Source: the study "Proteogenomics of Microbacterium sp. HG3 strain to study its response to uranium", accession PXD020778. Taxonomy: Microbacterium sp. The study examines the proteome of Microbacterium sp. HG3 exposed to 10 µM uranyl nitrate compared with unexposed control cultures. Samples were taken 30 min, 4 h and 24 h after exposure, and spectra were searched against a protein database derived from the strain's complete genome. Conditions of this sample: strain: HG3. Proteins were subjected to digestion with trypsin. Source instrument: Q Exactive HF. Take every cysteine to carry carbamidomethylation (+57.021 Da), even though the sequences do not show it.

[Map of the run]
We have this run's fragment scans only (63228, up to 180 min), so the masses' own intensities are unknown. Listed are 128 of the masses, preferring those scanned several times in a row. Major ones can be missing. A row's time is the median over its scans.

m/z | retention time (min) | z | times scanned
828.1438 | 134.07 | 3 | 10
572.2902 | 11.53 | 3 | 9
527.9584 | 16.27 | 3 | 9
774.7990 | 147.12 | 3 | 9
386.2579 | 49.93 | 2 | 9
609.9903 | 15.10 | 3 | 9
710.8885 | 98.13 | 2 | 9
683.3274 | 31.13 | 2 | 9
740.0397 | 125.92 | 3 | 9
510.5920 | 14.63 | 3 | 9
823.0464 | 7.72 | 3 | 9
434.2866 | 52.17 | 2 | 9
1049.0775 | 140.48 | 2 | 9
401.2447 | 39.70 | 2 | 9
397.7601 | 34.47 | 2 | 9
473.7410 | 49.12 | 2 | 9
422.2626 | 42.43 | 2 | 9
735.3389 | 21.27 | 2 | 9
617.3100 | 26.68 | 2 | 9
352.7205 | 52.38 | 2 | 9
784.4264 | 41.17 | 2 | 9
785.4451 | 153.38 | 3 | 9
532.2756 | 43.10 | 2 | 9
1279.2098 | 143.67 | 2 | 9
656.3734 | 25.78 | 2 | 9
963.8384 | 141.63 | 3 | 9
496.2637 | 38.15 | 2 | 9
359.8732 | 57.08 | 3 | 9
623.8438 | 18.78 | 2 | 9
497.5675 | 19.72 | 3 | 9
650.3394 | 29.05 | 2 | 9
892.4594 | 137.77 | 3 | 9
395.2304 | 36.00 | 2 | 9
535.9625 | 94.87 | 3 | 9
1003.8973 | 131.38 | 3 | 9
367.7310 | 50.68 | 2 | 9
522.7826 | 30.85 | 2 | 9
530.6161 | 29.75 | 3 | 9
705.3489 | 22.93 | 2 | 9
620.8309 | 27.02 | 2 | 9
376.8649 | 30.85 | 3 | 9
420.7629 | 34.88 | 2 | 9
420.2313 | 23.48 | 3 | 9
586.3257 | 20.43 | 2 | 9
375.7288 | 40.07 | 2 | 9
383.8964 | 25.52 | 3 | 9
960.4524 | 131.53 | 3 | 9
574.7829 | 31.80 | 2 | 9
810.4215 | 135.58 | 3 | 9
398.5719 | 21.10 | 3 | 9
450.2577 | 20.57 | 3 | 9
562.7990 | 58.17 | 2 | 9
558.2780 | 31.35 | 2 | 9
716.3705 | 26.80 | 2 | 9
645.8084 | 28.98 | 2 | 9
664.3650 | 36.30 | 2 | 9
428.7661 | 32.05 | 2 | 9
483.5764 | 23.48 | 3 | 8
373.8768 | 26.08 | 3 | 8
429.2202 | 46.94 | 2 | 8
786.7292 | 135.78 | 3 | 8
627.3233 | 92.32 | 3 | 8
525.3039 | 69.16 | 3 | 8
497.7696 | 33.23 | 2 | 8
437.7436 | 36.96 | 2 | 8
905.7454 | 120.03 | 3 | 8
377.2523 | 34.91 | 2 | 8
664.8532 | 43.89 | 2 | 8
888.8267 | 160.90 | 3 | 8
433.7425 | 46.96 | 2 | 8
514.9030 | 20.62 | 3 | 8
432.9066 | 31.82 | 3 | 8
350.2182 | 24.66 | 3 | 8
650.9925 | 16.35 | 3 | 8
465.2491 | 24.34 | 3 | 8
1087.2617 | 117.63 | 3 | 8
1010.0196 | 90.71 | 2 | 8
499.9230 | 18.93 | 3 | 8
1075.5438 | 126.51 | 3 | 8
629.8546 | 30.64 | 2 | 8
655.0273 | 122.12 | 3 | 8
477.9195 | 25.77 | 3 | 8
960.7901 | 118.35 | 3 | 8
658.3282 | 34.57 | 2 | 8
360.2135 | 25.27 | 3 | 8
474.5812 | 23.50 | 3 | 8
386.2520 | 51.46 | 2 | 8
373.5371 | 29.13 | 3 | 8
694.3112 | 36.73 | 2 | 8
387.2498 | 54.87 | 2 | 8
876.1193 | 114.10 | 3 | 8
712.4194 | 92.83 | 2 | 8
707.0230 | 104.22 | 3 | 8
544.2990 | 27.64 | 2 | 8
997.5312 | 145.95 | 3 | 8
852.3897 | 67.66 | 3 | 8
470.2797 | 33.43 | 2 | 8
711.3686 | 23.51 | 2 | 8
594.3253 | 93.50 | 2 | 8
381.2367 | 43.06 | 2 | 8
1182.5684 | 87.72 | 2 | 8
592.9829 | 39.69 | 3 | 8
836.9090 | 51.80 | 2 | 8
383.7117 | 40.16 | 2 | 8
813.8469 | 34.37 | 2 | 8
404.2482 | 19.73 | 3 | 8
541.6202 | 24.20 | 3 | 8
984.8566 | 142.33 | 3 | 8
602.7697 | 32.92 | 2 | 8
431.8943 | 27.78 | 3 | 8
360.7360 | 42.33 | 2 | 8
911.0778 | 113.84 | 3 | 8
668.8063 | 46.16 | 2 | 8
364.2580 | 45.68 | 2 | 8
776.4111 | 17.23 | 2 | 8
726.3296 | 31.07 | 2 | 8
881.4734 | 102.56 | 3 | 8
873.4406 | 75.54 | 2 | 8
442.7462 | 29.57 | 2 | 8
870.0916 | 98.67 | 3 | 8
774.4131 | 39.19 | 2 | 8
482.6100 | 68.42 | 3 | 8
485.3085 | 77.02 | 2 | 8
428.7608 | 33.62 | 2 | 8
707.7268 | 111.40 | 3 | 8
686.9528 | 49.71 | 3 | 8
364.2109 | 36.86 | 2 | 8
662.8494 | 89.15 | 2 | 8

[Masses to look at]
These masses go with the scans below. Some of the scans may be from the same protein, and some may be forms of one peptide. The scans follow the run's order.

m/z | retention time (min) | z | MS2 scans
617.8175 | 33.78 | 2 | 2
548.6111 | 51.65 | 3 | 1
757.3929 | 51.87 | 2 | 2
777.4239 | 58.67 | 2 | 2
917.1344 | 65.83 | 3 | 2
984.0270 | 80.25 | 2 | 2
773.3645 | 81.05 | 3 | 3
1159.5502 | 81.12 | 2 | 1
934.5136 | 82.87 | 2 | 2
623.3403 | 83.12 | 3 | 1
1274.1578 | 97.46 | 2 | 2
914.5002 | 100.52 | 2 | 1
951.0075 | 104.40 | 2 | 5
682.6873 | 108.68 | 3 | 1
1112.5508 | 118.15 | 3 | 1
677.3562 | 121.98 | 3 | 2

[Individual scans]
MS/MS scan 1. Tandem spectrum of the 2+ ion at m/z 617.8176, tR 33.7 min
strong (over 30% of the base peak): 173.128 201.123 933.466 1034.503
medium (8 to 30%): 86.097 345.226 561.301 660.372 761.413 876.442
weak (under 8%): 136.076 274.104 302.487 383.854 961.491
Candidates, best first:
1. SLTGDTVTDVAR - 99%
What each peak is:
* 173.128 = a2
* 201.123 = b2
* 1034.503 = y10
* 933.466 = y9
* 561.301 = y5
* 86.097 = Imm-L/I
* 761.413 = y7
* 345.226 = y3
* 876.442 = y8
* 660.372 = y6
* 274.104 = internal-TGD

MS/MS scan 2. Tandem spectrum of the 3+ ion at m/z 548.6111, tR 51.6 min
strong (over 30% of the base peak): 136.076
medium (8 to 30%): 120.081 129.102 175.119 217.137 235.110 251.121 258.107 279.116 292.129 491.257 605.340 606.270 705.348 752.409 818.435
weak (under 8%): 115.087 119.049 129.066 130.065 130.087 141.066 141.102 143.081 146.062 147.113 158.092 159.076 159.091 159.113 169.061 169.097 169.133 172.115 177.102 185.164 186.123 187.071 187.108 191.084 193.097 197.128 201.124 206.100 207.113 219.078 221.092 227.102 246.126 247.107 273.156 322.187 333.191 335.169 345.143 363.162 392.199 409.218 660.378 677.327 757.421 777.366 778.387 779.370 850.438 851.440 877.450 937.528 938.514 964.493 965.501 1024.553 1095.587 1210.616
Candidates, best first:
1. AGYAADASGKFPVSFR - 99%
What each peak is:
* 136.076 = Imm-Y
* 605.340 = y5
* 120.081 = Imm-F
* 752.409 = y6
* 175.119 = y1
* 292.129 = b3
* 491.257 = y4-17
* 258.107 = internal-AAD
* 235.110 = internal-YA
* 1024.553 = y9
* 207.113 = internal-YA-28
* 186.123 = internal-GK
* 193.097 = internal-GY-28
* 129.066 = b2
* 221.092 = internal-GY
* 937.528 = y8
* 159.076 = internal-AS
* 187.071 = internal-AD
* 333.191 = internal-GKF
* 409.218 = y3
* 141.066 = internal-AS-18
* 1095.587 = y10
* 169.097 = internal-VS-18
* 143.081 = internal-AA
* 159.113 = internal-VS-28
* 115.087 = internal-AA-28
* 778.387 = y15-17(2+)
* 363.162 = b4
* 322.187 = y2
* 335.169 = a4
* 1210.616 = y11
* 197.128 = internal-PV
* 273.156 = internal-SGK
* 187.108 = internal-VS
* 158.092 = y1-17
* 169.133 = internal-PV-28

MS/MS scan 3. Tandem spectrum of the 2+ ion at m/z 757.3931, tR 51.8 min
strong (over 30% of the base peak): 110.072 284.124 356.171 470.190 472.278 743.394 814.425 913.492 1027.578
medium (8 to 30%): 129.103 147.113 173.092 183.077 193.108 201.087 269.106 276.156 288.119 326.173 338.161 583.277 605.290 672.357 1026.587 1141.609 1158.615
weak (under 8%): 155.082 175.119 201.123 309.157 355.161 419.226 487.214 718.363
Candidates, best first:
1. EATADLVAAAEPVEK - 99%
Source protein: Efflux RND transporter permease subunit (NMQ05_17895, A0ACD4B5U1, Microbacterium maritypicum)
What each peak is:
* 472.278 = y4
* 814.425 = y8
* 913.492 = y9
* 470.190 = b5-18
* 284.124 = b3-18
* 743.394 = y7
* 129.103 = y1-18
* 288.119 = internal-TAD
* 672.357 = y6
* 1141.609 = y11
* 173.092 = a2
* 276.156 = y2
* 1026.587 = y10
* 326.173 = internal-EPV
* 183.077 = b2-18
* 201.087 = b2
* 147.113 = y1
* 583.277 = b6-18
* 355.161 = b4-18
Probably co-isolated: FAHMPLVLGETGNK (2+, m/z 757.39): b3 356.171, y4 419.226, b4 487.214, y6 605.290, y10 1027.578, y11 1158.615

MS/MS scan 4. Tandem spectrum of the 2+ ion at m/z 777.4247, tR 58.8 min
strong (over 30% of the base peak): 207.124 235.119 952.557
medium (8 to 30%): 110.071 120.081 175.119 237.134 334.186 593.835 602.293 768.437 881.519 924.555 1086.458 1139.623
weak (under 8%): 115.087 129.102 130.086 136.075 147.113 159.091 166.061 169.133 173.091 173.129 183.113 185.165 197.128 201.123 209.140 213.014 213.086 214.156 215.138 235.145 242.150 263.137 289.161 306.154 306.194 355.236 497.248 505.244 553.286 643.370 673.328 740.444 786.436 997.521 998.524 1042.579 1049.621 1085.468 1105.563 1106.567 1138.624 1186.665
Candidates, best first:
1. NLRDVAVLAPHVYS - 90%
Source protein: Hypoxanthine phosphoribosyltransferase (hpt, A0ACD4B724, Microbacterium maritypicum)
What each peak is:
* 952.557 = b9
* 235.119 = internal-PH
* 207.124 = internal-PH-28
* 881.519 = b8
* 110.071 = Imm-H
* 768.437 = b7
* 334.186 = internal-PHV
* 602.293 = y5
* 237.134 = internal-HV
* 593.835 = b11(2+)
* 136.075 = Imm-Y
* 209.140 = internal-HV-28
* 235.145 = internal-VY-28
* 306.154 = internal-APH
* 1186.665 = b11
* 505.244 = y4
* 497.248 = internal-PHVY
* 643.370 = b12(2+)
* 1049.621 = b10
* 740.444 = a7
* 673.328 = y6
* 355.236 = internal-AVLA
* 263.137 = internal-VY

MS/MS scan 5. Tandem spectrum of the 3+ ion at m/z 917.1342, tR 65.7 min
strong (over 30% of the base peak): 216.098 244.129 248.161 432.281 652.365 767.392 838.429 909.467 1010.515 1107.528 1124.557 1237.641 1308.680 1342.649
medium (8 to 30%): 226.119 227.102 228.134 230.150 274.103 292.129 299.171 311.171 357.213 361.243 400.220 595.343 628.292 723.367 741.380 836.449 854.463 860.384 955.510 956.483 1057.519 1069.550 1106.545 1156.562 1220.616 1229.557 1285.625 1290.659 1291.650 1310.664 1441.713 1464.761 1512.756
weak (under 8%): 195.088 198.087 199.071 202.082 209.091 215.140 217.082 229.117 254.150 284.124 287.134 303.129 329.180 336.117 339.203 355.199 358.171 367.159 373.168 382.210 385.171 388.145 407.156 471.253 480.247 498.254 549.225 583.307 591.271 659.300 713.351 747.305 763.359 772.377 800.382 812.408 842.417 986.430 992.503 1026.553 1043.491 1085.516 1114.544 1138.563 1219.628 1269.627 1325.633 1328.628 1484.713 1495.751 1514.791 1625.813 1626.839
Candidates, best first:
1. IDKPEGTITNSEGVALNTAADGYALTK - 99%
What each peak is:
* 1124.557 = y11
* 909.467 = y9
* 838.429 = y8
* 1010.515 = y10
* 652.365 = y6
* 1308.680 = y13
* 248.161 = y2
* 1237.641 = y12
* 767.392 = y7
* 432.281 = y4
* 1107.528 = y11-17
* 244.129 = internal-DK
* 216.098 = internal-TN
* 1342.649 = b13
* 228.134 = internal-LN
* 361.243 = y3
* 1106.545 = y11-18
* 1291.650 = y13-17
* 1220.616 = y12-17
* 1441.713 = b14
* 854.463 = b8
* 1512.756 = b15
* 741.380 = b7
* 1069.550 = b10
* 1285.625 = b12
* 274.103 = internal-SEG
* 292.129 = internal-GYA
* 836.449 = b8-18
* 955.510 = b9
* 1464.761 = y15
* 357.213 = b3
* 1290.659 = y13-18
* 230.150 = y2-18
* 227.102 = internal-PE
* 311.171 = internal-ITN-18
* 299.171 = internal-ALN
* 400.220 = internal-ALNT
* 723.367 = b7-18
* 595.343 = y5
* 956.483 = b19(2+)
* 385.171 = internal-PEGT
* 388.145 = internal-NSEG
* 199.071 = internal-SE-18
* 215.140 = internal-TI
* 1219.628 = y12-18
* 217.082 = internal-SE
* 198.087 = internal-TN-18
* 229.117 = b2
* 358.171 = internal-NTAA
* 202.082 = internal-NS
* 284.124 = internal-PEG
* 583.307 = b5
* 329.180 = internal-ITN
* 1138.563 = b11-18
* 992.503 = y10-18
* 407.156 = internal-ADGY
* 1325.633 = b13-17
* 498.254 = internal-PEGTI
* 355.199 = internal-KPE
* 209.091 = internal-PE-18
* 339.203 = b3-18
* 336.117 = internal-DGY
* 303.129 = internal-TNS
* 287.134 = internal-NTA

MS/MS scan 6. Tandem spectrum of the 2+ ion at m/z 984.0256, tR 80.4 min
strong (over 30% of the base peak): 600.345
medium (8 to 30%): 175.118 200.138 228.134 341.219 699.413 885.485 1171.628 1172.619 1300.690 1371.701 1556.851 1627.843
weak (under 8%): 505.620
Candidates, best first:
1. NLLANAAQSQAWVPSIQR - 90%
What each peak is:
* 600.345 = y5
* 228.134 = b2
* 699.413 = y6
* 200.138 = a2
* 175.118 = y1
* 1171.628 = y10
* 341.219 = b3
* 885.485 = y7

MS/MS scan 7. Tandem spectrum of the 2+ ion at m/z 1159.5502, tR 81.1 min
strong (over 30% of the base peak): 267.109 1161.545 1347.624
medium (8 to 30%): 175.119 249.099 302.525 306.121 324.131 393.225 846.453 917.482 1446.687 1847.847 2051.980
Candidates, best first:
1. EHGFGSGSLVWEDAGPEAVAFR - 90%
What each peak is:
* 1347.624 = y12
* 267.109 = b2
* 1161.545 = y11
* 175.119 = y1
* 917.482 = y9
* 249.099 = b2-18
* 393.225 = y3
* 324.131 = b3
* 1446.687 = y13
* 846.453 = y8
* 2051.980 = y20
* 306.121 = b3-18

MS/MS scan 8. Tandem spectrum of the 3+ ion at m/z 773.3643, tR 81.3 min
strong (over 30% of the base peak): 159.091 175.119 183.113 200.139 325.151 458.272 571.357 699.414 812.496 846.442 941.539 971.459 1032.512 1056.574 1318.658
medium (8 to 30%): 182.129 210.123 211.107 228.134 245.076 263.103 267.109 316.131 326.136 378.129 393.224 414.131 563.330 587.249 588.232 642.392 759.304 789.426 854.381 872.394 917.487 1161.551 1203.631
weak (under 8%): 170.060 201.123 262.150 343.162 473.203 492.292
Same neutral mass as scan 7, in a different charge state and at about the same time. Shared peaks include scan 7's b2, y1, y3, y8, y9 and y11.
Candidates, best first:
1. EHGFGSGSLVWEDAGPEAVAFR - 99%
What each peak is:
* 159.091 = Imm-W
* 175.119 = y1
* 846.442 = y8
* 971.459 = b10
* 1032.512 = y10
* 789.426 = y7
* 917.487 = y9
* 393.224 = y3
* 872.394 = b9
* 563.330 = y5
* 759.304 = b8
* 854.381 = b9-18
* 1161.551 = y11
* 267.109 = b2
* 492.292 = y4

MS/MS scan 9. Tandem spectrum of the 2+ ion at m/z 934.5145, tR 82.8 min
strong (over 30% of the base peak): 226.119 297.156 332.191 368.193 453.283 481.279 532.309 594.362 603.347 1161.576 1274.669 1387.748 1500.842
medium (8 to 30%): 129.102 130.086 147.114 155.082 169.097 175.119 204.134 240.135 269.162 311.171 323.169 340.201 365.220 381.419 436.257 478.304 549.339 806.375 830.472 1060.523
Candidates, best first:
1. GPAAAILLTDDQVASLGAGK - 99%
What each peak is:
* 1161.576 = y12
* 368.193 = b5
* 481.279 = b6
* 1274.669 = y13
* 1387.748 = y14
* 594.362 = b7
* 453.283 = a6
* 332.191 = y4
* 603.347 = y7
* 297.156 = b4
* 226.119 = b3
* 1500.842 = y15
* 532.309 = y6
* 1060.523 = y11
* 240.135 = internal-PAA
* 204.134 = y2
* 155.082 = b2
* 169.097 = internal-PA
* 830.472 = y9
* 129.102 = y1-18
* 311.171 = internal-PAAA
* 340.201 = a5
* 269.162 = a4
* 147.114 = y1
* 130.086 = y1-17

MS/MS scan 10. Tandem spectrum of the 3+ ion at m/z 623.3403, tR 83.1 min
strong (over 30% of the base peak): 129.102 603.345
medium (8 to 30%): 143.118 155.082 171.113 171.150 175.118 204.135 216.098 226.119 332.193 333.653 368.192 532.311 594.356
Same neutral mass as scan 9, in a different charge state and at about the same time. The peaks in common include scan 9's b2, b3, b5, b7, y2, y4, y6 and y7.
Candidates, best first:
1. GPAAAILLTDDQVASLGAGK - 90%
What each peak is:
* 603.345 = y7
* 129.102 = y1-18
* 226.119 = b3
* 204.135 = y2
* 171.113 = internal-VA
* 143.118 = internal-VA-28
* 332.193 = y4
* 155.082 = b2
* 594.356 = b7
* 368.192 = b5
* 532.311 = y6

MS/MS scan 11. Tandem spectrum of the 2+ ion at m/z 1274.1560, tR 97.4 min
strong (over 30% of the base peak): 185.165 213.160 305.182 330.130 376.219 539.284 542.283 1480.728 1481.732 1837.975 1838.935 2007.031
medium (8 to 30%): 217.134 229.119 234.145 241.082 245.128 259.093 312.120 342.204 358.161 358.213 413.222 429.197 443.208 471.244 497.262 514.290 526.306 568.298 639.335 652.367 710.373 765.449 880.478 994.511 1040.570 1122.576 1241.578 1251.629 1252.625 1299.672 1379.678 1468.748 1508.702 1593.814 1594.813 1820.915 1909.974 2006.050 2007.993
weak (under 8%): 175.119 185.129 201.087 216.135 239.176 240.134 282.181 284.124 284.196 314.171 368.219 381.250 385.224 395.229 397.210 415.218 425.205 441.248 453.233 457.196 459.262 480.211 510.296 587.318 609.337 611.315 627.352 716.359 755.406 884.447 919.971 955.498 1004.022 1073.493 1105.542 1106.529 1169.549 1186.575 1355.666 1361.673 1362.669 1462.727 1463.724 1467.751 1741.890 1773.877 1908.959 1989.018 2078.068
Candidates, best first:
1. LVEEAPAPFLTQEQNDLLYAASK - 99%
What each peak is:
* 330.130 = internal-EEA
* 376.219 = y4
* 539.284 = y5
* 1481.732 = y13+i
* 213.160 = b2
* 185.165 = a2
* 305.182 = y3
* 1480.728 = y13
* 542.283 = b5
* 234.145 = y2
* 471.244 = b4
* 312.120 = internal-EEA-18
* 342.204 = b3
* 358.213 = y4-18
* 429.197 = internal-VEEA
* 1594.813 = y14+i
* 1122.576 = y10
* 514.290 = a5
* 652.367 = y6
* 1252.625 = y11+i
* 1251.629 = y11
* 413.222 = internal-PAPF
* 1379.678 = y12
* 994.511 = y9
* 765.449 = y7
* 710.373 = b7
* 358.161 = internal-VEE
* 526.306 = internal-PAPFL
* 1593.814 = y14
* 639.335 = b6
* 1820.915 = y16-17
* 880.478 = y8
* 1362.669 = y12-17
* 1463.724 = y13-18+i
* 1462.727 = y13-18
* 216.135 = y2-18
* 1989.018 = y18-17
* 1105.542 = y10-17
* 459.262 = internal-PFLT
* 716.359 = internal-PFLTQE
* 627.352 = internal-PAPFLT
* 587.318 = internal-PFLTQ
* 1361.673 = y12-18
* 453.233 = b4-18
* 1908.959 = y17
* 240.134 = internal-APA

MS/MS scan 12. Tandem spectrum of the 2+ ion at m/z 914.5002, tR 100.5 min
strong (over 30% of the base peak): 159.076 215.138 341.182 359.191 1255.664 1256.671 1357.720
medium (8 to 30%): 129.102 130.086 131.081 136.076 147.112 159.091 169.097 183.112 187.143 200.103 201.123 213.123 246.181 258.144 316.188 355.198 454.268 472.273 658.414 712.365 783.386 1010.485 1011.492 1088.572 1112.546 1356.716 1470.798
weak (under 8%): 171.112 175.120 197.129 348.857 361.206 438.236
Candidates, best first:
1. SAVTITPAQWDALLDVK - 99%
What each peak is:
* 341.182 = b4-18
* 359.191 = b4
* 1255.664 = y11
* 159.076 = b2
* 215.138 = internal-TI
* 454.268 = b5-18
* 258.144 = b3
* 316.188 = internal-TIT
* 183.112 = internal-VT-18
* 201.123 = internal-VT
* 187.143 = internal-TI-28
* 1356.716 = y12
* 129.102 = y1-18
* 131.081 = a2
* 159.091 = Imm-W
* 246.181 = y2
* 169.097 = internal-PA
* 130.086 = y1-17
* 147.112 = y1
* 658.414 = y6
* 472.273 = b5
* 200.103 = internal-AQ
* 361.206 = y3
* 171.112 = internal-AV
* 197.129 = internal-TI-18

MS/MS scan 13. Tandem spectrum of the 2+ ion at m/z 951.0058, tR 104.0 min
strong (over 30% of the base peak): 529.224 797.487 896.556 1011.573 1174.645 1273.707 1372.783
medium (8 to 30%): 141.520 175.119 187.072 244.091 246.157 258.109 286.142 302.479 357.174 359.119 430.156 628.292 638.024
Candidates, best first:
1. GDADAVVVYDVPLLVEAR - 99%
What each peak is:
* 1372.783 = y12
* 1174.645 = y10
* 1273.707 = y11
* 529.224 = b6
* 797.487 = y7
* 896.556 = y8
* 1011.573 = y9
* 430.156 = b5
* 357.174 = internal-ADAV
* 359.119 = b4
* 175.119 = y1
* 244.091 = b3
* 187.072 = internal-DA
* 258.109 = internal-ADA
* 628.292 = b7
* 246.157 = y2
* 286.142 = internal-DAV

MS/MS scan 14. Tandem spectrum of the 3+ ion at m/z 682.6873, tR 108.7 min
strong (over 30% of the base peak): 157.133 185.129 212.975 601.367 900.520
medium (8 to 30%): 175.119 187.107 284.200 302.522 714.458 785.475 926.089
Candidates, best first:
1. ALVADVESM(ox)DVDALAEIIR - 90%
What each peak is:
* 157.133 = a2
* 185.129 = b2
* 601.367 = y5
* 900.520 = y8
* 175.119 = y1
* 785.475 = y7
* 714.458 = y6
* 284.200 = b3

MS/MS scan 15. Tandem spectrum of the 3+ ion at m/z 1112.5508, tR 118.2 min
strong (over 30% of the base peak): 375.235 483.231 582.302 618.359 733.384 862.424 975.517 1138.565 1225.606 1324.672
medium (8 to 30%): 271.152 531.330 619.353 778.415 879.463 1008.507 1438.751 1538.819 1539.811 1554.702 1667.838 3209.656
Candidates, best first: no peptide assigned
Part of the spectrum fits: RNPDVPVTENDSTELETIVSYIEDSGVTVR (3+, m/z 1112.21): b2 271.152, y3 375.235, b4 483.231, b5 582.302, y6 618.359, y7 733.384, y8 862.424, b8 879.463, y9 975.517, b9 1008.507, y11 1225.606, y12 1324.672, b14 1554.702

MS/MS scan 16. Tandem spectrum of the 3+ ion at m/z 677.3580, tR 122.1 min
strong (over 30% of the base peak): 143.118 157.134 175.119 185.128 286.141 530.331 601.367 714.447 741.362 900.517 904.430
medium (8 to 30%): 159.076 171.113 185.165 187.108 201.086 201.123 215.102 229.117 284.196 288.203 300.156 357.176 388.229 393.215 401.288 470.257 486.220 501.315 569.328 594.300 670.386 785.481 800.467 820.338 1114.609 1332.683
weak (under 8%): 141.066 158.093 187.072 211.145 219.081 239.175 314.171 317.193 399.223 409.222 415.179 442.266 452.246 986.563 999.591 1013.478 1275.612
Against scan 14, this peptide measures about 15.99 Da lighter. Recurring here: scan 14's b2, b3, y1, y5, y6, y7 and y8.
Candidates, best first:
1. ALVADVESMDVDALAEIIR - 90%
What each peak is:
* 601.367 = y5
* 900.517 = y8
* 185.128 = b2
* 157.134 = a2
* 175.119 = y1
* 530.331 = y4
* 714.447 = y6
* 187.108 = internal-DV-28
* 785.481 = y7
* 284.196 = b3
* 401.288 = y3
* 470.257 = b5
* 201.123 = internal-VE-28
* 215.102 = internal-DV
* 229.117 = internal-VE
* 288.203 = y2
* 201.086 = internal-AE
* 300.156 = internal-DAL
* 1332.683 = y12
* 569.328 = b6
* 159.076 = internal-AD-28
* 1114.609 = y10
* 158.093 = y1-17
* 187.072 = internal-AD
* 219.081 = internal-SM
* 452.246 = b5-18
* 999.591 = y9
* 442.266 = a5
* 415.179 = internal-ADVE
* 314.171 = internal-LAE
Probably co-isolated: GIDIDAAVEEIYFGQFSR (3+, m/z 677.33): b2 171.113, b3 286.141, b4 399.223, y3 409.222, y5 594.300, y6 741.362, y7 904.430, b10 1013.478

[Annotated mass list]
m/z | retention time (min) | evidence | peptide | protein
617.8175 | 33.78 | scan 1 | SLTGDTVTDVAR | -
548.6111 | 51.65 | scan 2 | AGYAADASGKFPVSFR | -
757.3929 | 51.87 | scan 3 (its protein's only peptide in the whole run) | EATADLVAAAEPVEK | Efflux RND transporter permease subunit (A0ACD4B5U1) (rests on one peptide)
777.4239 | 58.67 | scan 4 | NLRDVAVLAPHVYS | hpt
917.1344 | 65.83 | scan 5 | IDKPEGTITNSEGVALNTAADGYALTK | -
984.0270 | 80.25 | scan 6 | NLLANAAQSQAWVPSIQR | -
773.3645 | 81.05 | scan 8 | EHGFGSGSLVWEDAGPEAVAFR | -
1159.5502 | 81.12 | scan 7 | EHGFGSGSLVWEDAGPEAVAFR | -
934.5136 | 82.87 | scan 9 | GPAAAILLTDDQVASLGAGK | -
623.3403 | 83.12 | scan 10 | GPAAAILLTDDQVASLGAGK | -
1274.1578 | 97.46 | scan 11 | LVEEAPAPFLTQEQNDLLYAASK | -
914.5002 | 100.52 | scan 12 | SAVTITPAQWDALLDVK | -
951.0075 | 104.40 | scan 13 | GDADAVVVYDVPLLVEAR | -
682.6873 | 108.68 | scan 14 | ALVADVESM(ox)DVDALAEIIR | -
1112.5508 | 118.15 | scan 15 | unassigned | -
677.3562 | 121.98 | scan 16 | ALVADVESMDVDALAEIIR | -